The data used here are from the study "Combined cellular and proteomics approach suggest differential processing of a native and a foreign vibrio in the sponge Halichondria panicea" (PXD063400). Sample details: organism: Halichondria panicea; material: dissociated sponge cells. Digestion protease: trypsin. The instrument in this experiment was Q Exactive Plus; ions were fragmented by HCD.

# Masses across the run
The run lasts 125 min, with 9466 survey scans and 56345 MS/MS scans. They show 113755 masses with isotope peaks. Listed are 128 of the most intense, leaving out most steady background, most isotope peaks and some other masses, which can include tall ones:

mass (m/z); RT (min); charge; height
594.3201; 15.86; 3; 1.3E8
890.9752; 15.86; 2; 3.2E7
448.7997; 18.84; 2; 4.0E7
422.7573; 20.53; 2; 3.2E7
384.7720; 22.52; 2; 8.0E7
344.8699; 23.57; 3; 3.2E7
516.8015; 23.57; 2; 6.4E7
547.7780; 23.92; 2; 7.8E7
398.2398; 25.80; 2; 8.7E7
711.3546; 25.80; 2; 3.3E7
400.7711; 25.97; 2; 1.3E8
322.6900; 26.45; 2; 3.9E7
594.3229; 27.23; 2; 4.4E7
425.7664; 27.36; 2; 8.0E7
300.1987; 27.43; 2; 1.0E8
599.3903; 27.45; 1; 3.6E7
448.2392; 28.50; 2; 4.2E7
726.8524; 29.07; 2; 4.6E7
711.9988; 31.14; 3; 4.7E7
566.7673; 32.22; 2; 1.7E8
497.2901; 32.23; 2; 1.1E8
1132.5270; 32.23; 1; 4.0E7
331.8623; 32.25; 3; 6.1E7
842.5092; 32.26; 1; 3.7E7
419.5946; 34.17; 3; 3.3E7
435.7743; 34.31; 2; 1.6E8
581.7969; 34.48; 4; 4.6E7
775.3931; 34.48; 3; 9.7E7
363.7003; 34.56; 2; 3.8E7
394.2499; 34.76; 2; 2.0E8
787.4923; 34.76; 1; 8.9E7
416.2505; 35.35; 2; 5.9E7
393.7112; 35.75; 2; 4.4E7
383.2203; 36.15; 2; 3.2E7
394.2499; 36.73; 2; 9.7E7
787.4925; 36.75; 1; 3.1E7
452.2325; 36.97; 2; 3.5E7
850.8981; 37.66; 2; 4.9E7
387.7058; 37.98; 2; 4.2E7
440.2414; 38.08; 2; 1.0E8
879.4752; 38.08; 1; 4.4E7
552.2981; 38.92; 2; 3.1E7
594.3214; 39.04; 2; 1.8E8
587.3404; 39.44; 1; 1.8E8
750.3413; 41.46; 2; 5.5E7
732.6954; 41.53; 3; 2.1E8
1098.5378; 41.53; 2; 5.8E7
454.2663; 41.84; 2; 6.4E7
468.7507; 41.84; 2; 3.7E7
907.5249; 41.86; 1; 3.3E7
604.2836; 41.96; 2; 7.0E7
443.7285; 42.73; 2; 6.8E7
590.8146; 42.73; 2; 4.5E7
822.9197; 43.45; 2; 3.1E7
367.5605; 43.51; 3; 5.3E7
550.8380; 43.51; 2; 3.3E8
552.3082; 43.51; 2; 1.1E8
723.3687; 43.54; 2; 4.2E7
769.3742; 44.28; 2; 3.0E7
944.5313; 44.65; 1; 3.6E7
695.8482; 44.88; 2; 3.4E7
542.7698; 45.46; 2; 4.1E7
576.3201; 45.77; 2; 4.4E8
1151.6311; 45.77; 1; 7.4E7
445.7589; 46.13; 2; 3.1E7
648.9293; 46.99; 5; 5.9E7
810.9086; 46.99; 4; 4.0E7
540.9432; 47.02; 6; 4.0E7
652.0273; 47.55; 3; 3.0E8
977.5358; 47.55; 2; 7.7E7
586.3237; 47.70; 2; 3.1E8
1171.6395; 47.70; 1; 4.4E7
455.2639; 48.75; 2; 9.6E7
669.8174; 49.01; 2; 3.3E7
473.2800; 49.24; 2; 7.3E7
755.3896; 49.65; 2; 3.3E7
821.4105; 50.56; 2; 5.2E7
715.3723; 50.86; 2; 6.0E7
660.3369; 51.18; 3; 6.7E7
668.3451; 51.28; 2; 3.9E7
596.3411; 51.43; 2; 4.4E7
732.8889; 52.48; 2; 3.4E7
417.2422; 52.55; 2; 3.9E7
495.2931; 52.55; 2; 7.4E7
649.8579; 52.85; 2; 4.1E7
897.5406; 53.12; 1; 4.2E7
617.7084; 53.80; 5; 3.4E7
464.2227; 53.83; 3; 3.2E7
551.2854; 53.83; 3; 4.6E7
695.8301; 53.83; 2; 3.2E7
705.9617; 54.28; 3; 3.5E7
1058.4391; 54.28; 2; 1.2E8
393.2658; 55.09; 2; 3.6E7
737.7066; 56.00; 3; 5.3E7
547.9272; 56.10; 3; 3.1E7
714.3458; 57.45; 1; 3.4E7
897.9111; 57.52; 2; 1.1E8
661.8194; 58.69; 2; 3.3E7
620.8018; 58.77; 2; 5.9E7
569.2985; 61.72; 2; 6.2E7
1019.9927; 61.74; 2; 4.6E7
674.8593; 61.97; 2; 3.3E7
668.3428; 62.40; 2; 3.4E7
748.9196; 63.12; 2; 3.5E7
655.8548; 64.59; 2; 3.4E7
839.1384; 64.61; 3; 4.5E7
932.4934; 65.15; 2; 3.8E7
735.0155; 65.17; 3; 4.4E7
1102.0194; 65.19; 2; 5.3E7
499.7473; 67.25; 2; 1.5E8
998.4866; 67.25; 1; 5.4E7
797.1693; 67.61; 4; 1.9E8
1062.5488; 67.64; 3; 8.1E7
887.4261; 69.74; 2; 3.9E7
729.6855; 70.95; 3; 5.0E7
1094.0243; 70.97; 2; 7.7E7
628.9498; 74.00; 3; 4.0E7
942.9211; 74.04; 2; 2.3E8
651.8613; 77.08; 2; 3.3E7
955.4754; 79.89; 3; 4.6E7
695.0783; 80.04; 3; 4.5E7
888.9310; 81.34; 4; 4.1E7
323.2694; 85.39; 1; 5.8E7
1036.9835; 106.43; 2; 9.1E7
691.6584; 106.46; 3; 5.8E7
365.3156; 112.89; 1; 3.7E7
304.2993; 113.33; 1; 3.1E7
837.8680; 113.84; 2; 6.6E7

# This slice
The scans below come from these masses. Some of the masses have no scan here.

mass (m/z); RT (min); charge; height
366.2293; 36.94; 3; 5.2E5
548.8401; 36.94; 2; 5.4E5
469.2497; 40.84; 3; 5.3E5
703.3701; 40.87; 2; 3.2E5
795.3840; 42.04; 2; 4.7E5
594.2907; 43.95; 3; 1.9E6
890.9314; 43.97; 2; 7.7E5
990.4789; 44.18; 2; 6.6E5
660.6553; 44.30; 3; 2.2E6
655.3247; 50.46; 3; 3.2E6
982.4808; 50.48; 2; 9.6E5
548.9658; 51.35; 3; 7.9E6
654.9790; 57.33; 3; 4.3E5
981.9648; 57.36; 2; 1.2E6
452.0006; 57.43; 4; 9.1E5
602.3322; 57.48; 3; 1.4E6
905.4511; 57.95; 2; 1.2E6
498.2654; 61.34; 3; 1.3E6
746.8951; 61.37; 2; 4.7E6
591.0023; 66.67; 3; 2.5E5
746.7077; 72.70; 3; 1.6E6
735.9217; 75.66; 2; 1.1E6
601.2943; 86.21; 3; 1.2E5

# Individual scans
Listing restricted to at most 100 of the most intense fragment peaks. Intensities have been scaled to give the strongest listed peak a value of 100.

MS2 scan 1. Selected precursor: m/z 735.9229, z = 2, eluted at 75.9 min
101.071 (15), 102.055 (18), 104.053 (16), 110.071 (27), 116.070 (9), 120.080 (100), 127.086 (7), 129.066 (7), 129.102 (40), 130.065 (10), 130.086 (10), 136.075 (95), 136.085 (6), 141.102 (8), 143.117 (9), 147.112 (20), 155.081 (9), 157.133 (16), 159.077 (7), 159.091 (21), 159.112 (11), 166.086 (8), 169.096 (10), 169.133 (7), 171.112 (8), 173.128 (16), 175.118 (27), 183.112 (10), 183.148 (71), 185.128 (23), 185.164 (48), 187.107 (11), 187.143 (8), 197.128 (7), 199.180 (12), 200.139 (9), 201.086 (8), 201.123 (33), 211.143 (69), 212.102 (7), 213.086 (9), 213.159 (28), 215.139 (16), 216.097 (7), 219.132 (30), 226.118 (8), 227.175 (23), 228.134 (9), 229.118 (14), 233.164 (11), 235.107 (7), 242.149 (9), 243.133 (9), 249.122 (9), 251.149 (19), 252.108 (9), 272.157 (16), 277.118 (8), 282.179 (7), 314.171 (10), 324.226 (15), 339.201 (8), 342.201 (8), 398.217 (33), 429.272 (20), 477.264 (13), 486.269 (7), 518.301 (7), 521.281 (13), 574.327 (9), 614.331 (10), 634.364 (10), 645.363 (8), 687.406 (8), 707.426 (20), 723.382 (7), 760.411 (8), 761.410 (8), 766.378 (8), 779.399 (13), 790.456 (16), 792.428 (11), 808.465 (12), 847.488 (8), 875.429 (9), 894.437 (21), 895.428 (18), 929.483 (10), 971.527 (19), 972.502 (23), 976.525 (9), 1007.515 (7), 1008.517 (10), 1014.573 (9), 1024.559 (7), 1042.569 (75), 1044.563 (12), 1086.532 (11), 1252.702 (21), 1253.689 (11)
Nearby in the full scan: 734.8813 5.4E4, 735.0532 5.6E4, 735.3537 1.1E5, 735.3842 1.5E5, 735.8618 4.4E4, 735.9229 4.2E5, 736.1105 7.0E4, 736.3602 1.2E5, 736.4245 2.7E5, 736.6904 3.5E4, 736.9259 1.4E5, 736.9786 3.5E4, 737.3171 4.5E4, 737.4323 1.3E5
Interpreted peaks: y2 219.13, y4 429.27, b2 251.15, b3 398.22, b6 707.43, b7 808.47, b8 971.53, b8++ 486.27, b9 1042.57, b11 1252.70, y2-H2O 201.12, y6-H2O 645.36, b4-H2O 477.26, b7-H2O 790.46, b9-H2O 1024.56, a9 1014.57, internal API 282.18, internal PII 324.23, imm(H) 110.07, imm(F) 120.08, imm(Y) 136.08
Proposed sequence: IHFPLVTYAPIIS
Probability correct: 99%

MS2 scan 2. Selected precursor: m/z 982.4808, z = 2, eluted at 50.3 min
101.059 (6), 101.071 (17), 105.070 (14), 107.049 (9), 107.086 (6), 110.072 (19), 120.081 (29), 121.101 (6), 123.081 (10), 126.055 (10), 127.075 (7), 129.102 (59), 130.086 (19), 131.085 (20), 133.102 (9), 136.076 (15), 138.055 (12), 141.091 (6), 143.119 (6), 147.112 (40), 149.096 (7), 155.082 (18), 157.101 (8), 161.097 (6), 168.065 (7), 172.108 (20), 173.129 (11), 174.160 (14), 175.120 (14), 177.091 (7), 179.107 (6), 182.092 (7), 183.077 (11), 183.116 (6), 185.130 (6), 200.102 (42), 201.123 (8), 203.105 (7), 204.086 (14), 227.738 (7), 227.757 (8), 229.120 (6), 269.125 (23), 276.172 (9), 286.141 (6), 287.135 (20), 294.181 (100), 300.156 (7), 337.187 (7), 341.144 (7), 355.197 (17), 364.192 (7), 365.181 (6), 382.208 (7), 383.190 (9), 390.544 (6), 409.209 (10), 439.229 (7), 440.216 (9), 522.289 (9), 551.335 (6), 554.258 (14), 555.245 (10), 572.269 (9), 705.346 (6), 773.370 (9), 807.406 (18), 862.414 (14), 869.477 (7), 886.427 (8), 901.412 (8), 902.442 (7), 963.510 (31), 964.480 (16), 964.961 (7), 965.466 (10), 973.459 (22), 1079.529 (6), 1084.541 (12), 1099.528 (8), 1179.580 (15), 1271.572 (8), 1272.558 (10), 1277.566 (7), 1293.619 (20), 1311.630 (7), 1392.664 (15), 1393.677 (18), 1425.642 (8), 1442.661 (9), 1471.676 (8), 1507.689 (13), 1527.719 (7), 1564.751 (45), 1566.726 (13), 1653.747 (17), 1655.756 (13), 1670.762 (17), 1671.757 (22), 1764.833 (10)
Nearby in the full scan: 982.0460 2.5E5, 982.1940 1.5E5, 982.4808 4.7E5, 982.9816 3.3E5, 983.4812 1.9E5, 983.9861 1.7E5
Interpreted peaks: y1 147.11, y2 294.18, y3 409.21, y4 522.29, y7 807.41, y8 963.51, y10 1179.58, y11 1293.62, y14 1564.75, y16 1764.83, b2 200.10, b6 572.27, b9 886.43, b13 1311.63, b14 1442.66, b16 1670.76, y1-H2O 129.10, y1-NH3 130.09, y2-H2O 276.17, b2-H2O 182.09, b2-NH3 183.08, b4-H2O 382.21, b4-NH3 383.19, b5-H2O 439.23, b5-NH3 440.22, b6-H2O 554.26, b6-NH3 555.25, b14-NH3 1425.64, b16-NH3 1653.75, a1 101.07, a2 172.11, prec-H2O++ 973.46, internal PG 155.08, internal TV-CO 173.13, internal TV 201.12, internal LD 229.12, imm(F) 120.08, b16 iso1 1671.76
Proposed sequence: QATVGDVNTDRPGMLDFK
Probability correct: 99%

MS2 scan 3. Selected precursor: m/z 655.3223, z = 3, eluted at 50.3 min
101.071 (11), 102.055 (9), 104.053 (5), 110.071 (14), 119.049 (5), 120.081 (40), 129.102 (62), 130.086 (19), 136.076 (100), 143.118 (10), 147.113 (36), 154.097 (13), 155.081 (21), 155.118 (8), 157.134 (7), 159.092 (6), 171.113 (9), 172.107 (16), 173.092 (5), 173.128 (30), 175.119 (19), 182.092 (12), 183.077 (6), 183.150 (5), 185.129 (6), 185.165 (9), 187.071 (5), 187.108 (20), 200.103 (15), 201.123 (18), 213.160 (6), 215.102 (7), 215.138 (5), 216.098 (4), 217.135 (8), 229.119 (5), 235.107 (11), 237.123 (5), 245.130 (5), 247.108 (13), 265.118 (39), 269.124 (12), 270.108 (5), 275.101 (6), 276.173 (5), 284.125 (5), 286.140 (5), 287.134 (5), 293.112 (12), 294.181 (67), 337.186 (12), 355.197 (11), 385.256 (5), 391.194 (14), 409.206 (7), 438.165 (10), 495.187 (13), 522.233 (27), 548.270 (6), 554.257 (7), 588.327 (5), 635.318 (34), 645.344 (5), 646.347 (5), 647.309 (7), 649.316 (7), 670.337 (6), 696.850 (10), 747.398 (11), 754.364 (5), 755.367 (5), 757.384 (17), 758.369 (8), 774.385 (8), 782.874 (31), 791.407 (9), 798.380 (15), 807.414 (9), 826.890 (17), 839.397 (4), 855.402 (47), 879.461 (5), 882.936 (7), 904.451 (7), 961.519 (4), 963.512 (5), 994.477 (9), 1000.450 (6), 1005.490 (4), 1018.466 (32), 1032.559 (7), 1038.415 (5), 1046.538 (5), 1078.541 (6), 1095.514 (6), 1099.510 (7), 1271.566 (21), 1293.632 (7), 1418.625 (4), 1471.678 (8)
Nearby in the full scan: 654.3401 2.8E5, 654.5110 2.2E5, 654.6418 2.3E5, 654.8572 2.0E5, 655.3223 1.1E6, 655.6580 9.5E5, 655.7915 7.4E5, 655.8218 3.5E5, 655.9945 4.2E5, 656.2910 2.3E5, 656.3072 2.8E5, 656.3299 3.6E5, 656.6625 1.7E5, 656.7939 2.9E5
The same neutral mass as scan 2, in a different charge state and at about the same time. The peaks in common include that scan's b2, y1, y2, y3, y7, y8 and y11.
Interpreted peaks: y1 147.11, y2 294.18, y3 409.21, y7 807.41, y8 963.51, y9 1078.54, y11 1293.63, y11++ 647.31, y12++ 696.85, y13++ 754.36, y14++ 782.87, y16++ 882.94, b2 200.10, y1-H2O 129.10, y1-NH3 130.09, y3-H2O 391.19, y5-H2O 635.32, b2-H2O 182.09, b2-NH3 183.08, b3-NH3 284.13, b6-H2O 554.26, b16-H2O++ 826.89, a1 101.07, a2 172.11, prec-H2O+++ 649.32, imm(M) 104.05, imm(F) 120.08
Proposed sequence: QATVGDVNTDRPGMLDFK
Probability correct: 99%

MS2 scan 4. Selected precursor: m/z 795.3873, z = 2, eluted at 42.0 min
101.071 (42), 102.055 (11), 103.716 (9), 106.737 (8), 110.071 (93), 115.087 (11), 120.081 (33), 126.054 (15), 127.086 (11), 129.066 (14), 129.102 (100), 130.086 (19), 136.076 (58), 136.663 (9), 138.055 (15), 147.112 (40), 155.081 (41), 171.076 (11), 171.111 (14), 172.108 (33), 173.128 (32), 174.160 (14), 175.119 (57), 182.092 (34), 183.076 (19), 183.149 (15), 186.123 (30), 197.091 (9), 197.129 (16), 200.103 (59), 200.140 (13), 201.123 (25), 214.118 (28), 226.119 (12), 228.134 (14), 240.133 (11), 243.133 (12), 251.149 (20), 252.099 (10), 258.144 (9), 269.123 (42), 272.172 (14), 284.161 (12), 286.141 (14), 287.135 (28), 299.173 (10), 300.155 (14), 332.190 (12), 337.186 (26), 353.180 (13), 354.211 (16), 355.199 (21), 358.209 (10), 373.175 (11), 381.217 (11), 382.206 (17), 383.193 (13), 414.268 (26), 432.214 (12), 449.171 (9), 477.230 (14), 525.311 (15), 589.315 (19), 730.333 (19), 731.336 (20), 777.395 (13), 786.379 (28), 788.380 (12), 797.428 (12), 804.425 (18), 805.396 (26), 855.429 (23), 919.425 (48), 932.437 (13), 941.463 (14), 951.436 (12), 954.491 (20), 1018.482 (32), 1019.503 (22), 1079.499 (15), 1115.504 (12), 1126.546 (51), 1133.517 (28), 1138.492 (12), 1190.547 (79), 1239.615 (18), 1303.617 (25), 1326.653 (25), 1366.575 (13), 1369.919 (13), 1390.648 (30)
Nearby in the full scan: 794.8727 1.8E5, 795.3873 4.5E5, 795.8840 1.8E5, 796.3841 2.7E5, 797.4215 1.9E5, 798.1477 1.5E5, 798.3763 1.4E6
Compared with scan 2, the neutral mass is about 374.19 Da lighter. Shared peaks include scan 2's b2. Moved by the same mass: scan 2's y8 to 589.32 (y5 here), y10 to 805.40 (y7 here), y11 to 919.43 (y8 here), y14 to 1190.55 (y11 here), y16 to 1390.65 (y13 here).
Interpreted peaks: y5 589.32, y7 805.40, y8 919.43, y9 1018.48, y10 1133.52, y11 1190.55, y13 1390.65, b2 200.10, y5-CH4SO 525.31, y8-CH4SO 855.43, y9-CH4SO 954.49, y10-H2O 1115.50, y11-CH4SO 1126.55, y13-CH4SO 1326.65, b2-H2O 182.09, b2-NH3 183.08, b4-H2O 382.21, b4-NH3 383.19, a1 101.07, a2 172.11, prec-H2O++ 786.38, internal TVG-H2O 240.13, internal TVG 258.14
Proposed sequence: QATVGDVNTDRPGM[Oxidation]L
Probability correct: 85%
Close rivals: QATVGDVNTDRP[Oxidation]GML (prob. 10%)
Positional isomers that this scan does not fully resolve.

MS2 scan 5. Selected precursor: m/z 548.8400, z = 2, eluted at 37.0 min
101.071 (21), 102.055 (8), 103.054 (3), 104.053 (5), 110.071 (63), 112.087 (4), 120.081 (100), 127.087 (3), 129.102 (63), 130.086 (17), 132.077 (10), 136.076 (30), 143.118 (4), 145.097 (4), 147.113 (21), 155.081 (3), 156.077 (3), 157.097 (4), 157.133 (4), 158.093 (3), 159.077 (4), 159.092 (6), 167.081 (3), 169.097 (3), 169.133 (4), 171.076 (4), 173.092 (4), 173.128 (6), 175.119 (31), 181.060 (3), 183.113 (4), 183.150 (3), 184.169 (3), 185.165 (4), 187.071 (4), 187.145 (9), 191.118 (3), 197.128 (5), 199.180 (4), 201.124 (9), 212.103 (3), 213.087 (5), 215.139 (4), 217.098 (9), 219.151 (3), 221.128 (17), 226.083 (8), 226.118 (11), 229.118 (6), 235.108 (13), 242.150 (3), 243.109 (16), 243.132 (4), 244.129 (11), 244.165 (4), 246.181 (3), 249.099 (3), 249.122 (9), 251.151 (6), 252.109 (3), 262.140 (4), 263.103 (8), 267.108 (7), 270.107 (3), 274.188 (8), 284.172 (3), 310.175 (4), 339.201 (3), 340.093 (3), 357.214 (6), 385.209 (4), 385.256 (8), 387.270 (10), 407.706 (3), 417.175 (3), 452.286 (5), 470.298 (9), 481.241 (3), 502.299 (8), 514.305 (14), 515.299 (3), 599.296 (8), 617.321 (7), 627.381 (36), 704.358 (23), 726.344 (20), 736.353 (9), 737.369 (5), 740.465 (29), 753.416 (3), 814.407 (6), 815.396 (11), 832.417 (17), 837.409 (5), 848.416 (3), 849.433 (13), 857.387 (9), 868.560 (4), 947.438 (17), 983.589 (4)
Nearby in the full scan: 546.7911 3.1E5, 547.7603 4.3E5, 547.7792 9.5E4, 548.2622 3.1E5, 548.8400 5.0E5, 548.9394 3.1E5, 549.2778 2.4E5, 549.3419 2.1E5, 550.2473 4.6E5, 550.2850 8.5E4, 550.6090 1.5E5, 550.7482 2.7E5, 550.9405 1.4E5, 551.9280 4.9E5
Interpreted peaks: y1 175.12, y3 385.26, y5 627.38, y6 740.47, y7 868.56, y8 983.59, b2 229.12, b3 357.21, b4 470.30, y1-NH3 158.09, b3-H2O 339.20, b4-H2O 452.29, a2 201.12, imm(E) 102.06, imm(R-NH3) 112.09
Proposed sequence: LDKIIEPLR
Probability correct: 99%

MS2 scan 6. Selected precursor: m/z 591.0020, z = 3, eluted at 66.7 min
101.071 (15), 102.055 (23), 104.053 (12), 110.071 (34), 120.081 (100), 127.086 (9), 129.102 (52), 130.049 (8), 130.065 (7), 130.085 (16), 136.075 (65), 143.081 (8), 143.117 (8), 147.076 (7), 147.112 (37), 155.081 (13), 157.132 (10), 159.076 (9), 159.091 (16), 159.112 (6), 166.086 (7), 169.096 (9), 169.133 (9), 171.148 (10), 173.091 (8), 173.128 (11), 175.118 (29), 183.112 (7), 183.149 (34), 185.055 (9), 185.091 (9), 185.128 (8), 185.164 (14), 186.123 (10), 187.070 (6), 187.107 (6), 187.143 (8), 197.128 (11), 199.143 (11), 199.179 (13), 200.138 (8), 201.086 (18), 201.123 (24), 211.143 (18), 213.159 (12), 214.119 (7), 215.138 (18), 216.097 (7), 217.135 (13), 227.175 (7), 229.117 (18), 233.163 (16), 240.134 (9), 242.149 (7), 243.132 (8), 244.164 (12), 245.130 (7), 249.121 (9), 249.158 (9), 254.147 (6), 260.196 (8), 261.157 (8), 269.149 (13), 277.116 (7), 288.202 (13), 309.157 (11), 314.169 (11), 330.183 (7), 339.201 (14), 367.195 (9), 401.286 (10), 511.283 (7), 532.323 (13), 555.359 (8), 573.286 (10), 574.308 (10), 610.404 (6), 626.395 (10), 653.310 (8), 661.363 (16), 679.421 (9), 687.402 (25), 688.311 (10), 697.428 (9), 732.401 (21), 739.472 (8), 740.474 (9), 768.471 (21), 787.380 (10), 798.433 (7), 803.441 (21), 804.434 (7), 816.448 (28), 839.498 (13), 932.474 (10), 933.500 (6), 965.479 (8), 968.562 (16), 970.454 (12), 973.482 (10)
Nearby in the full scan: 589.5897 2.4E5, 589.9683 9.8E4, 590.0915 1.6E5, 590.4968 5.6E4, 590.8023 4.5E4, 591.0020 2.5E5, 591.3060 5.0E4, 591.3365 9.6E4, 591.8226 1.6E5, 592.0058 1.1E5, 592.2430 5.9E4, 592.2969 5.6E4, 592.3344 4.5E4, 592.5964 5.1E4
Interpreted peaks: y1 175.12, y2 288.20, y3 401.29, y4 532.32, y5 661.36, y6 732.40, y7 803.44, y8 932.47, b4++ 249.16, b5 610.40, b6 697.43, b7 768.47, b8 839.50, b9 968.56, b6-H2O 679.42, b10-H2O++ 511.28, a7 740.47, imm(Q) 101.07, imm(E) 102.06, imm(M) 104.05
Proposed sequence: RQVLLSAAEAAEMILR
Probability correct: 99%

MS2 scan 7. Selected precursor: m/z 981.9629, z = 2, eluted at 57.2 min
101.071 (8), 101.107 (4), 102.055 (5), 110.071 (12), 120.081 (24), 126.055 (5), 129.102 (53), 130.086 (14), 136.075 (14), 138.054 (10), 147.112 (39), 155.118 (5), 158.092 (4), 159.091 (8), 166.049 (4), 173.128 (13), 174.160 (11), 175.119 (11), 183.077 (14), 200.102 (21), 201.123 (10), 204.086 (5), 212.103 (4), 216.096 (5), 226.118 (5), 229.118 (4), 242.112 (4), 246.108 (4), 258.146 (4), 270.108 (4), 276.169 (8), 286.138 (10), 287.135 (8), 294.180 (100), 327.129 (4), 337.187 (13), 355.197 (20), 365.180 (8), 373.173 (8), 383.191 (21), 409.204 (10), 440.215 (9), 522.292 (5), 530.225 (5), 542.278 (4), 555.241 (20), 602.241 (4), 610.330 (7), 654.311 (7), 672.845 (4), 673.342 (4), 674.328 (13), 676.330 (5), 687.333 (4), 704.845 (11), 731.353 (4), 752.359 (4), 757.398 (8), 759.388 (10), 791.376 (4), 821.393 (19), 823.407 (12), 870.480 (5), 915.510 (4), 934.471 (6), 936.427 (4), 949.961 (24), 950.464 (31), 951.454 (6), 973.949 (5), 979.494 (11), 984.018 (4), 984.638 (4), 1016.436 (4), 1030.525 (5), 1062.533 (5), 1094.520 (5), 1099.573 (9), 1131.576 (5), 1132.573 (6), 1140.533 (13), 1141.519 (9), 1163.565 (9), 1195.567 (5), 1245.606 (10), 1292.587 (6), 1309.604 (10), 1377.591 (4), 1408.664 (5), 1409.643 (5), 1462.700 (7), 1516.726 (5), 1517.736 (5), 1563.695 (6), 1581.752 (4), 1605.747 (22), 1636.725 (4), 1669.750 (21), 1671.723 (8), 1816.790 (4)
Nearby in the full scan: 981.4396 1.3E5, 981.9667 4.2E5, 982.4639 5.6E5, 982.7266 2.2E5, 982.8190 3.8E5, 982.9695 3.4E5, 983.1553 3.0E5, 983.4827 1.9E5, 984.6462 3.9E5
Relative to scan 3, this peptide measures about 1.03 Da lighter. Recurring here: scan 3's y1, y2 and y3.
Interpreted peaks: y1 147.11, y2 294.18, y3 409.20, y4 522.29, y7 823.41, y8 979.49, y9 1094.52, y10 1195.57, y11 1309.60, y12 1408.66, y12++ 704.85, b2 183.08, b4 383.19, b5 440.22, b6 555.24, b7 654.31, b11 1140.53, b16 1669.75, b17 1816.79, y1-H2O 129.10, y1-NH3 130.09, y2-H2O 276.17, y9-CH4SO 1030.53, y10-CH4SO 1131.58, y11-NH3 1292.59, y12-CH4SO++ 672.85, y14-CH4SO 1516.73, y14-NH3 1563.70, b2-NH3 166.05, b4-H2O 365.18, b16-CH4SO 1605.75, a4 355.20, prec-CH4SO++ 949.96, internal TVG 258.15, internal TVGD 373.17, internal PGM[Oxidation]LD 530.23, imm(Q) 101.07, imm(K) 101.11, imm(F) 120.08, y12-CH4SO++ iso1 673.34, prec-CH4SO++ iso1 950.46, y10-CH4SO iso1 1132.57, y14-CH4SO iso1 1517.74
Proposed sequence: [Gln->pyro-Glu]-QATVGDVNTDRPGM[Oxidation]LDFK
Probability correct: 98%

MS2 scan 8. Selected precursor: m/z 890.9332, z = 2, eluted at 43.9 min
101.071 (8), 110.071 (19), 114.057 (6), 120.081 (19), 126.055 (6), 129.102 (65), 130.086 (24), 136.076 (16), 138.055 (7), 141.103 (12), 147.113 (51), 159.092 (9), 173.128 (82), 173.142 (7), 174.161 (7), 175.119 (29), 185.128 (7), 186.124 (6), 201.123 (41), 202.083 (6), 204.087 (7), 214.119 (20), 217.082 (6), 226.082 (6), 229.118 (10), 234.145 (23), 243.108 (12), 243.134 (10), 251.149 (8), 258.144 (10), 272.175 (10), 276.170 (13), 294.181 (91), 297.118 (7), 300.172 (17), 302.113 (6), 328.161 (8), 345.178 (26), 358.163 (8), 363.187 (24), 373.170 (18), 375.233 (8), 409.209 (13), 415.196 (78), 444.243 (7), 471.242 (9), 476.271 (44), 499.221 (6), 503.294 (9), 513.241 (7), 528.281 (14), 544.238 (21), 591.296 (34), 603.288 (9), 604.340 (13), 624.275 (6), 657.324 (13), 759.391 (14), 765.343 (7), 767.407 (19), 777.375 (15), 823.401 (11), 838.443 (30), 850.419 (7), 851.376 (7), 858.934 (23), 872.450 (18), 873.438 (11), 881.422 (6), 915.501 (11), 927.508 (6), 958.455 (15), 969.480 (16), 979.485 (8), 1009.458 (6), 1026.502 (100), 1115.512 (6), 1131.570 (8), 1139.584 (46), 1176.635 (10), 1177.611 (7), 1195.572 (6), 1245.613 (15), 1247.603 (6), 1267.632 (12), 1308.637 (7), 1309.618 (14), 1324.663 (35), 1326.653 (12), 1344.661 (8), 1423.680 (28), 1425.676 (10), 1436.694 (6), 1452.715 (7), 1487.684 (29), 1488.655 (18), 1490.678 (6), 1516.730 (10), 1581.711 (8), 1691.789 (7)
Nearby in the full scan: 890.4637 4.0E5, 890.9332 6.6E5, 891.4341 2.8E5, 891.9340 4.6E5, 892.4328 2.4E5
Relative to scan 7, the neutral mass is about 182.06 Da lighter. The peaks in common include that scan's y1, y2, y3, y7, y10 and y11. Moved by the same mass: scan 7's b11 to 958.46 (b9 here), b16 to 1487.68 (b14 here).
Interpreted peaks: y1 147.11, y2 294.18, y3 409.21, y7 823.40, y10 1195.57, y11 1309.62, b2 201.12, b3 258.14, b4 373.17, b9 958.46, b14 1487.68, y1-H2O 129.10, y1-NH3 130.09, y2-H2O 276.17, y8-CH4SO 915.50, y10-CH4SO 1131.57, y11-CH4SO 1245.61, y14-CH4SO 1516.73, b14-CH4SO 1423.68, a2 173.13, a4 345.18, prec-CH4SO++ 858.93, imm(F) 120.08
Proposed sequence: TVGDVNTDRPGM[Oxidation]LDFK
Probability correct: 90%
Close rivals: TVGDVNTDRP[Oxidation]GMLDFK (prob. 10%)
Positional isomers that this scan does not fully resolve.

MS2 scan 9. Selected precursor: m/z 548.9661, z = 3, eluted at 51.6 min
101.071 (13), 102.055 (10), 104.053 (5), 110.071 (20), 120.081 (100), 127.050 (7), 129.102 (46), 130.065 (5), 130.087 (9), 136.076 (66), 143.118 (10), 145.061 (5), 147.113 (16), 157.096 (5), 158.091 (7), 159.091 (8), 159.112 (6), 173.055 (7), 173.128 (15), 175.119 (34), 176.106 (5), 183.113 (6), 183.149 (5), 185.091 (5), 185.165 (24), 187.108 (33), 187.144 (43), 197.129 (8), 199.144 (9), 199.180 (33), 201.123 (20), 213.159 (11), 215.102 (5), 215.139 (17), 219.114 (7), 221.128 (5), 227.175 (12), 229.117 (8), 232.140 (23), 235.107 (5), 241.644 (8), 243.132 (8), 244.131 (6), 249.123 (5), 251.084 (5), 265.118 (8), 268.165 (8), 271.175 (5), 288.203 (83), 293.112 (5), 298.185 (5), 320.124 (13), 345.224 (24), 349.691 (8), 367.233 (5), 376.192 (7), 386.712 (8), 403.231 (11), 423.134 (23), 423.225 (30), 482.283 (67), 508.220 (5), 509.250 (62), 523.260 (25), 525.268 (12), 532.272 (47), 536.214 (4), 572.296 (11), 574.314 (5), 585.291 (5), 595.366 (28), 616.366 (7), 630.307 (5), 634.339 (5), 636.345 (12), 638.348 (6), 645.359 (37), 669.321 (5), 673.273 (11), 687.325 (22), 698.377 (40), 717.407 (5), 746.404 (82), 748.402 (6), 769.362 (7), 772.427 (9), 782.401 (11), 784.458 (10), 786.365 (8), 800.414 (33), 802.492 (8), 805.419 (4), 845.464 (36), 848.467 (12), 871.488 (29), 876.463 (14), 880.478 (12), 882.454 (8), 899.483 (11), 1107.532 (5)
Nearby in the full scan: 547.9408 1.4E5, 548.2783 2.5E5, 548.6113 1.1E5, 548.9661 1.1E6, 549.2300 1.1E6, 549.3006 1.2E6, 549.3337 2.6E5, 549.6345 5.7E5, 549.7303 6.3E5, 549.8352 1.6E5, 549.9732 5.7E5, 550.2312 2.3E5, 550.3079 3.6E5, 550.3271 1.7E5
Interpreted peaks: y1 175.12, y2 288.20, y3 403.23, y4 532.27, y5 645.36, y6 746.40, b2 229.12, b6 630.31, b7 687.33, b9 899.48, y1-NH3 158.09, y2-NH3 271.18, b7-H2O 669.32, b9-NH3 882.45, a2 201.12, a9 871.49, imm(E) 102.06
Proposed sequence: LDKTGDGVITIEDLR
Probability correct: 65%
Close rivals: LDKTGDGIVTIEDLR (prob. 35%)
Two adjacent residues could be the other way round.

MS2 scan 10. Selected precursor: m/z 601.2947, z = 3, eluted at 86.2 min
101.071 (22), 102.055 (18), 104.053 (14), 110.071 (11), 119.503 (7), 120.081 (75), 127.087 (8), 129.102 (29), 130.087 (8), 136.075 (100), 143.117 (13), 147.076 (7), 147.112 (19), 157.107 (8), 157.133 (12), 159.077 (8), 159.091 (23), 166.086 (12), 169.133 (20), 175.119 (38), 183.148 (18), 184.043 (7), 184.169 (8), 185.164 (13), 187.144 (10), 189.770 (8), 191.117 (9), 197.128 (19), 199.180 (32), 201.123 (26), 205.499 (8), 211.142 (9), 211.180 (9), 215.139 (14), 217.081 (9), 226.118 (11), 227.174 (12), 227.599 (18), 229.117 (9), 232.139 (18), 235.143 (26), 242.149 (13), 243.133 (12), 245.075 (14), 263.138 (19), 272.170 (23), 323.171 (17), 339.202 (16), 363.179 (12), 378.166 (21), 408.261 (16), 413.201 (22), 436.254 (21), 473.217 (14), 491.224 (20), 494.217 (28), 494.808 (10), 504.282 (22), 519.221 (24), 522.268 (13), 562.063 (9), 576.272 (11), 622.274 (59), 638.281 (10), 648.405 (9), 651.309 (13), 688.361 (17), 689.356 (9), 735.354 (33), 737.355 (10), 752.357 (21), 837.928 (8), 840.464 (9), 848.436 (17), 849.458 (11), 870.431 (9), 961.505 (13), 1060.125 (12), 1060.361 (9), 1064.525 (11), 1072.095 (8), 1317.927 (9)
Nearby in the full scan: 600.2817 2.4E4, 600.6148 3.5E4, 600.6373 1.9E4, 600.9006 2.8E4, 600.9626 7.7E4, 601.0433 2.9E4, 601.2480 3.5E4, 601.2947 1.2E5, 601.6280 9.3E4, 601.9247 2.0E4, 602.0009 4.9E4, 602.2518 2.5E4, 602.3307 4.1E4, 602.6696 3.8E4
Interpreted peaks: y1 175.12, y2 232.14, y3 363.18, y4 494.22, y5 622.27, y6 735.35, b2 263.14, b3 378.17, b5 638.28, y1-H2O 157.11, a2 235.14, imm(Q) 101.07, imm(M) 104.05, imm(Y) 136.08
Proposed sequence: YVDYPITDVLQMMGR via the M+1 peak
Probability correct: 99%

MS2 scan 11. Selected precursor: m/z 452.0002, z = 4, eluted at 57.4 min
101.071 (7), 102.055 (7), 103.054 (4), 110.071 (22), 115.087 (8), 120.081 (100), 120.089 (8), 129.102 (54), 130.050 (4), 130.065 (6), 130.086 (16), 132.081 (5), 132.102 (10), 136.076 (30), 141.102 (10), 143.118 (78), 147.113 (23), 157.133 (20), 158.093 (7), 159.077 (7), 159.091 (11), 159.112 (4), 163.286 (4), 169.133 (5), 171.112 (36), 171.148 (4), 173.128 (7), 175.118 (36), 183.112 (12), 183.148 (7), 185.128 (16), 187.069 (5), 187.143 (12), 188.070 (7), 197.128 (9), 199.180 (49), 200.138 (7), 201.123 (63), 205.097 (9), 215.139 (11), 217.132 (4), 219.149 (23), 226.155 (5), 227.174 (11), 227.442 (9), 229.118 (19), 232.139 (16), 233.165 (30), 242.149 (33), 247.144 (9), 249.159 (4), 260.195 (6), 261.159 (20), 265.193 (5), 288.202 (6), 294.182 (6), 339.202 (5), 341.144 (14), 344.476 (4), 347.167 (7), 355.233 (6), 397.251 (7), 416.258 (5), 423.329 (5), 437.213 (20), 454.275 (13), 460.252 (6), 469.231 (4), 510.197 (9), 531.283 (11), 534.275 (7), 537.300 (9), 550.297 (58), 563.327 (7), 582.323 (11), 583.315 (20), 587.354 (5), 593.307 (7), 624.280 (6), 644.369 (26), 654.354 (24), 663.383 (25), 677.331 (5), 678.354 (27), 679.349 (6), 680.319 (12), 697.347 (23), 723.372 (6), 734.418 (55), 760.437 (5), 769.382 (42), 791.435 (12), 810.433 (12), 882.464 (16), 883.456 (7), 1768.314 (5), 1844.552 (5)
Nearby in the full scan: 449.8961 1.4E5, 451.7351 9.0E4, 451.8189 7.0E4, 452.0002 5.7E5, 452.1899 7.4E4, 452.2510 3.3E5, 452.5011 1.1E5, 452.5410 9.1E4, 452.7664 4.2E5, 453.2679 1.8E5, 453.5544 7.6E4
Interpreted peaks: y1 147.11, y2 260.20, y3 397.25, y6 654.35, y7 769.38, y8 882.46, b2 229.12, b5 583.32, b6 697.35, b7 810.43, y1-H2O 129.10, y1-NH3 130.09, b3-H2O 339.20, b6-H2O 679.35, b6-NH3 680.32, a2 201.12, internal PEN 341.14, imm(E) 102.06, imm(H) 110.07
Proposed sequence: DLKPENILLDEAGHIK
Probability correct: 99%

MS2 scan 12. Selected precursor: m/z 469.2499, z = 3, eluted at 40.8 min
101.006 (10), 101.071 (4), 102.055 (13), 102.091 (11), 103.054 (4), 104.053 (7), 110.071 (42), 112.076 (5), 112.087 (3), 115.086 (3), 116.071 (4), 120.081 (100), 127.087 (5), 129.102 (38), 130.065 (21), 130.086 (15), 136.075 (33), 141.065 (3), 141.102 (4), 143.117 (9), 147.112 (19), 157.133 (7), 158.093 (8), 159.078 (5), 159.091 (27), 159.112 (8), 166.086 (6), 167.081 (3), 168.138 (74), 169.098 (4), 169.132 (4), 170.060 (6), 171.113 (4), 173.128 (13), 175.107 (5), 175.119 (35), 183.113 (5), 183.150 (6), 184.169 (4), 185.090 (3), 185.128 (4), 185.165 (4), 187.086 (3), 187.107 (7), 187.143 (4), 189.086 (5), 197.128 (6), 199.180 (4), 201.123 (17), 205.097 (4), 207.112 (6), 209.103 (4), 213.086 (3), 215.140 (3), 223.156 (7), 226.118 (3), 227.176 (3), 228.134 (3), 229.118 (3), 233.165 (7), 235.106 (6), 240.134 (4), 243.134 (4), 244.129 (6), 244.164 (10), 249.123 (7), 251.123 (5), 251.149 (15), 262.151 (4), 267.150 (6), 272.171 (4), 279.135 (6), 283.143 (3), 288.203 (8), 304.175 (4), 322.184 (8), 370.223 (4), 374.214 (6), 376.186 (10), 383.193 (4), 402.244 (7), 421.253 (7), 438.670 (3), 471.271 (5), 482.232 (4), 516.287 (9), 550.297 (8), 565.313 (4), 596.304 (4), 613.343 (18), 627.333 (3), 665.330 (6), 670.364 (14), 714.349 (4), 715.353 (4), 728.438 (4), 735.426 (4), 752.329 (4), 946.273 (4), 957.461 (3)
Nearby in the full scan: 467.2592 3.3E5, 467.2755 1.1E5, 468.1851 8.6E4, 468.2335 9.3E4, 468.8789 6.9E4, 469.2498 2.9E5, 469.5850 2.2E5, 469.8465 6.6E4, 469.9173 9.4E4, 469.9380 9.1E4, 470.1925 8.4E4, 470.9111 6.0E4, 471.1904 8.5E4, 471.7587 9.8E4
Interpreted peaks: y1 175.12, y2 288.20, y3 402.24, y4 516.29, y5 613.34, y6 670.36, b2 251.15, b3 322.18, b4 421.25, b5 550.30, y1-NH3 158.09, y5-NH3 596.30, b3-H2O 304.18, a2 223.16, imm(E) 102.06, imm(H) 110.07, imm(R-NH3) 112.09, imm(W) 159.09
Proposed sequence: HLAVEWGPNNIR
Probability correct: 99%

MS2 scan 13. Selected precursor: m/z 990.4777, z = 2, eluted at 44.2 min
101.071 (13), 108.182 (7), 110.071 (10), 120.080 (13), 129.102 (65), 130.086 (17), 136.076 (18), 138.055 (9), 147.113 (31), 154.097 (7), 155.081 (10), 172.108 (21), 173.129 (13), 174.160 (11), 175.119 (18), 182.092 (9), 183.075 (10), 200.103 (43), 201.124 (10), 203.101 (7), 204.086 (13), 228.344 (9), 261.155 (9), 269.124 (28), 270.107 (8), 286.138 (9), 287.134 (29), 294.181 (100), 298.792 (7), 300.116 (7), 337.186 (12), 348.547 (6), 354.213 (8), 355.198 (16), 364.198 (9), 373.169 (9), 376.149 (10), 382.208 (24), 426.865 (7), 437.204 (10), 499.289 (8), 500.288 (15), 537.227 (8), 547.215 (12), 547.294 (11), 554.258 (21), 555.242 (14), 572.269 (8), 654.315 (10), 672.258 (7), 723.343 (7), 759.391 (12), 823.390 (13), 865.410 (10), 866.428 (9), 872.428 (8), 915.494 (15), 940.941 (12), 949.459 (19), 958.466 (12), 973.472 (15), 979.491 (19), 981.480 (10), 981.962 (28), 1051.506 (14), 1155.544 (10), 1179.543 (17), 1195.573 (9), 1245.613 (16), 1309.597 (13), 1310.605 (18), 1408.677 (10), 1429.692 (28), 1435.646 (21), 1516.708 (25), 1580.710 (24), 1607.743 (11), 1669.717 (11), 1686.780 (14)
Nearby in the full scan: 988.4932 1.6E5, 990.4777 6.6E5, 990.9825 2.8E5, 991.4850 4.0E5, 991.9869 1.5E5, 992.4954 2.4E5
Compared with scan 2, this peptide measures about 15.99 Da heavier. The peaks in common include scan 2's b2, b6, y1 and y2. Moved by the same mass: that scan's b16 to 1686.78, y7 to 823.39, y8 to 979.49, y10 to 1195.57, y11 to 1309.60.
Interpreted peaks: y1 147.11, y2 294.18, y7 823.39, y8 979.49, y10 1195.57, y11 1309.60, y12 1408.68, y14 1580.71, b2 200.10, b6 572.27, b16 1686.78, y1-H2O 129.10, y1-NH3 130.09, y11-CH4SO 1245.61, b2-H2O 182.09, b2-NH3 183.08, b4-H2O 382.21, b6-H2O 554.26, b6-NH3 555.24, b7-NH3 654.32, b16-NH3 1669.72, a1 101.07, a2 172.11, prec-H2O++ 981.48, prec-NH3++ 981.96, internal PG 155.08, internal TV-CO 173.13, internal TV 201.12, internal TVGD 373.17, imm(F) 120.08, y11 iso1 1310.61
Proposed sequence: QATVGDVNTDRPGM[Oxidation]LDFK
Probability correct: 90%
Close rivals: QATVGDVNTDRP[Oxidation]GMLDFK (prob. 10%)
Positional isomers that this scan does not fully resolve.

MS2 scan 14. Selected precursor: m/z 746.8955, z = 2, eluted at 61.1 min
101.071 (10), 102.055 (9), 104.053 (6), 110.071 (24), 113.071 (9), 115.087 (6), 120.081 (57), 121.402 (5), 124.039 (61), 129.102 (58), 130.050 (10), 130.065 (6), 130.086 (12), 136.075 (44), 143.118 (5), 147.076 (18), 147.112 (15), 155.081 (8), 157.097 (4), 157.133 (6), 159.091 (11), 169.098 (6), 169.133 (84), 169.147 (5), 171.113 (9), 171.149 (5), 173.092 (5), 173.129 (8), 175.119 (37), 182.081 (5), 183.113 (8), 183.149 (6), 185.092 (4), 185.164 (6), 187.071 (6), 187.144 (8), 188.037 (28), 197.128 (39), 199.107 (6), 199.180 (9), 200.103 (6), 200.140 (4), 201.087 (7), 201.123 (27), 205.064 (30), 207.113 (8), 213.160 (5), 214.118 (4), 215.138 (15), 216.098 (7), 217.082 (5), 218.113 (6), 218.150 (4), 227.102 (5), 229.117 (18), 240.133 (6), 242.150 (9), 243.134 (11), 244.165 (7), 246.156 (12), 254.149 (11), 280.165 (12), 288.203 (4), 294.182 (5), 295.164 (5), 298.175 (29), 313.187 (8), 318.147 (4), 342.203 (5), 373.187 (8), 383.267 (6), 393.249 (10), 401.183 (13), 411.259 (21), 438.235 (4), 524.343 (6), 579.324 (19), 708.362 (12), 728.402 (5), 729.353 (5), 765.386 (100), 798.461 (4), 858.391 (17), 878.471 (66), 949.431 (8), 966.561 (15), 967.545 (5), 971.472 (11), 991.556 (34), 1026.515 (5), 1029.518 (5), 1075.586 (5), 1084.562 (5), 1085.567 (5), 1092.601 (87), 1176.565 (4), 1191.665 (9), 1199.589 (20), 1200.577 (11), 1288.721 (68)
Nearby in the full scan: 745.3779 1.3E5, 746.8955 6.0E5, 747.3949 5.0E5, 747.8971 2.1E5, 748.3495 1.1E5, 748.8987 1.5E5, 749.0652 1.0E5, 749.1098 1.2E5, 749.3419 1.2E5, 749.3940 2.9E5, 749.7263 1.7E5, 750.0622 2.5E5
Interpreted peaks: y1 147.11, y2 294.18, y5 708.36, y6 765.39, y7 878.47, y8 991.56, y9 1092.60, b5 401.18, b8 728.40, b12 1199.59, y1-H2O 129.10, y1-NH3 130.09, y9-NH3 1075.59, internal AAG 200.10, imm(E) 102.06, imm(F) 120.08
Proposed sequence: SAAGNTILGREEFK
Probability correct: 98%

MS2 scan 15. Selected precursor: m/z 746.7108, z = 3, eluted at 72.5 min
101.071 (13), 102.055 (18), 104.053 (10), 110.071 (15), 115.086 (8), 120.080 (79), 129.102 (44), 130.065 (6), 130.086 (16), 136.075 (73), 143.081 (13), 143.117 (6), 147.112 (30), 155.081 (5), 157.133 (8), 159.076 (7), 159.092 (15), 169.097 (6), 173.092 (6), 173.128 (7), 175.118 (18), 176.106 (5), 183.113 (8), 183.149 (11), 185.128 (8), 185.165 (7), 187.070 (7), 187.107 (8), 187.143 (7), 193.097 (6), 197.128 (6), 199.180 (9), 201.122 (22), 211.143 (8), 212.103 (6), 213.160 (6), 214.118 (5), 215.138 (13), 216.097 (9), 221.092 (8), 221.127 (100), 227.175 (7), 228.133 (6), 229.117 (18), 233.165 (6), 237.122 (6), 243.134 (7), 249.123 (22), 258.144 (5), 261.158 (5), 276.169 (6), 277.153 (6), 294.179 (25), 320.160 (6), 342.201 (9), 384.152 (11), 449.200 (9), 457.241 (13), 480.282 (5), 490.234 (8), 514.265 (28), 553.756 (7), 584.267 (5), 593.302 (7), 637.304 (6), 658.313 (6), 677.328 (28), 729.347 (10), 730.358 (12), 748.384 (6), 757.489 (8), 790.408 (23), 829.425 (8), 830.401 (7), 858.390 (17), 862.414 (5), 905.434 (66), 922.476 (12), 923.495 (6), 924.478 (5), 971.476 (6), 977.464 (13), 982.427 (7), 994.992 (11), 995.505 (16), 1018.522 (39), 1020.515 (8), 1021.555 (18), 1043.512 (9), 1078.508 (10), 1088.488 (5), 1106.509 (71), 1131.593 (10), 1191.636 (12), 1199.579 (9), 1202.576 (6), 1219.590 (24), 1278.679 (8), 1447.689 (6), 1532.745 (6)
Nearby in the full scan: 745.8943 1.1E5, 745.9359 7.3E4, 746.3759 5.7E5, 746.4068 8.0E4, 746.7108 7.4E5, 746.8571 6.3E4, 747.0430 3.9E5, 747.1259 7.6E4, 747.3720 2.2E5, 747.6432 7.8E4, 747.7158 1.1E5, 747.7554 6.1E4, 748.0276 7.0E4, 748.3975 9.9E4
Interpreted peaks: y1 175.12, y7 905.43, y8 1018.52, y9 1131.59, b2 229.12, b8 977.46, b9 1106.51, b9++ 553.76, b10 1219.59, b12++ 748.38, b9-H2O 1088.49, b10-NH3 1202.58, b11-NH3++ 658.31, a2 201.12, a9 1078.51, imm(E) 102.06, imm(M) 104.05, imm(H) 110.07, imm(F) 120.08, imm(Y) 136.08
Proposed sequence: LDMFKNMPEILYHITTDR via the M+1 peak
Probability correct: 30%

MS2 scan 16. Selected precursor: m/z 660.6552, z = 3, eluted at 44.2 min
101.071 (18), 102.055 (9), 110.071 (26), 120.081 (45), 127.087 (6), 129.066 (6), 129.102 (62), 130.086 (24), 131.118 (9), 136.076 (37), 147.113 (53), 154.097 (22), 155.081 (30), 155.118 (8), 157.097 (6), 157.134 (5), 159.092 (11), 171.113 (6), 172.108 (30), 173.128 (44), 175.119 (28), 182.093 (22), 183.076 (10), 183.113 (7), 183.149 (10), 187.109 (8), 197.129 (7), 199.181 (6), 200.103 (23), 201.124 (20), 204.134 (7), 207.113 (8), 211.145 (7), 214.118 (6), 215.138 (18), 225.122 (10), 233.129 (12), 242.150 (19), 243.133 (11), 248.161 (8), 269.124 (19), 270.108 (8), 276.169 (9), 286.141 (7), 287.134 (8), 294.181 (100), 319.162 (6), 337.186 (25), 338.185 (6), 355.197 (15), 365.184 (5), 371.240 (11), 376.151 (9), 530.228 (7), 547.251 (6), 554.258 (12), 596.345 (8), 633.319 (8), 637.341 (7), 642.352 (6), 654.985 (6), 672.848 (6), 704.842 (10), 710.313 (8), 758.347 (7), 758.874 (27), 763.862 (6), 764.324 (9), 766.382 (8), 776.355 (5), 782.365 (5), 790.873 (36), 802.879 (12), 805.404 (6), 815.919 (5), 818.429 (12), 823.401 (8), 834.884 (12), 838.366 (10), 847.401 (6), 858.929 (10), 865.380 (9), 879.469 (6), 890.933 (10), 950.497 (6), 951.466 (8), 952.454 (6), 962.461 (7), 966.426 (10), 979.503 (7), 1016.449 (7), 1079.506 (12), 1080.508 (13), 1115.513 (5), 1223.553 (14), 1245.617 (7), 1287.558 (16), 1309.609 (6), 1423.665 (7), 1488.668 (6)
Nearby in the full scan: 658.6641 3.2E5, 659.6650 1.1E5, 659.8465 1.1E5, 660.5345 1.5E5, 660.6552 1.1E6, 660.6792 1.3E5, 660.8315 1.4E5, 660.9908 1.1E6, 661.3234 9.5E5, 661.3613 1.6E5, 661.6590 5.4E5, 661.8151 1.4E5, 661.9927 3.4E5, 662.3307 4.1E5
The same neutral mass as scan 13, at another charge and at about the same time. Shared peaks include scan 13's b2, y1, y2, y7, y8 and y11.
Interpreted peaks: y1 147.11, y2 294.18, y7 823.40, y8 979.50, y11 1309.61, y12++ 704.84, y14++ 790.87, y16++ 890.93, b2 200.10, y1-H2O 129.10, y1-NH3 130.09, y2-H2O 276.17, y11-CH4SO 1245.62, y12-CH4SO++ 672.85, y14-CH4SO++ 758.87, y14-NH3++ 782.37, y16-CH4SO++ 858.93, b2-H2O 182.09, b2-NH3 183.08, b6-H2O 554.26, b16-H2O++ 834.88, a1 101.07, a2 172.11, internal M[Oxidation]LD 376.15, internal PGM[Oxidation]LD 530.23, imm(F) 120.08
Proposed sequence: QATVGDVNTDRPGM[Oxidation]LDFK
Probability correct: 85%
Close rivals: QATVGDVNTDRP[Oxidation]GMLDFK (prob. 5%)
Positional isomers that this scan does not fully resolve.

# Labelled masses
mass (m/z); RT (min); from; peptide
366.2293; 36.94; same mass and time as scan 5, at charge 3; LDKIIEPLR
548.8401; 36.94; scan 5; LDKIIEPLR
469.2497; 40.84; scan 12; HLAVEWGPNNIR
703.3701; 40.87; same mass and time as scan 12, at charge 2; HLAVEWGPNNIR
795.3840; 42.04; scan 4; QATVGDVNTDRPGM[Oxidation]L (site uncertain)
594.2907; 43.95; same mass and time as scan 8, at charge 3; TVGDVNTDRPGM[Oxidation]LDFK (site uncertain)
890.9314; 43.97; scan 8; TVGDVNTDRPGM[Oxidation]LDFK (site uncertain)
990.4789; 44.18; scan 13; QATVGDVNTDRPGM[Oxidation]LDFK (site uncertain)
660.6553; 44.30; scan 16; QATVGDVNTDRPGM[Oxidation]LDFK (site uncertain)
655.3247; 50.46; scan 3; QATVGDVNTDRPGMLDFK
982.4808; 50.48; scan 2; QATVGDVNTDRPGMLDFK
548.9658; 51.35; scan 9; LDKTGDGVITIEDLR (uncertain)
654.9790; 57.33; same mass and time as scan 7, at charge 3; [Gln->pyro-Glu]-QATVGDVNTDRPGM[Oxidation]LDFK
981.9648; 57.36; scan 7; [Gln->pyro-Glu]-QATVGDVNTDRPGM[Oxidation]LDFK
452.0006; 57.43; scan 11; DLKPENILLDEAGHIK
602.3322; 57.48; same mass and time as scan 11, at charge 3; DLKPENILLDEAGHIK
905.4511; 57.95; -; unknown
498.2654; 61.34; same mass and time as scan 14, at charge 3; SAAGNTILGREEFK
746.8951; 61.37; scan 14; SAAGNTILGREEFK
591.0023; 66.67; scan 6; RQVLLSAAEAAEMILR
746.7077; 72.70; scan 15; LDMFKNMPEILYHITTDR via the M+1 peak (only a guess)
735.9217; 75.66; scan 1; IHFPLVTYAPIIS
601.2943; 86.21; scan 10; YVDYPITDVLQMMGR via the M+1 peak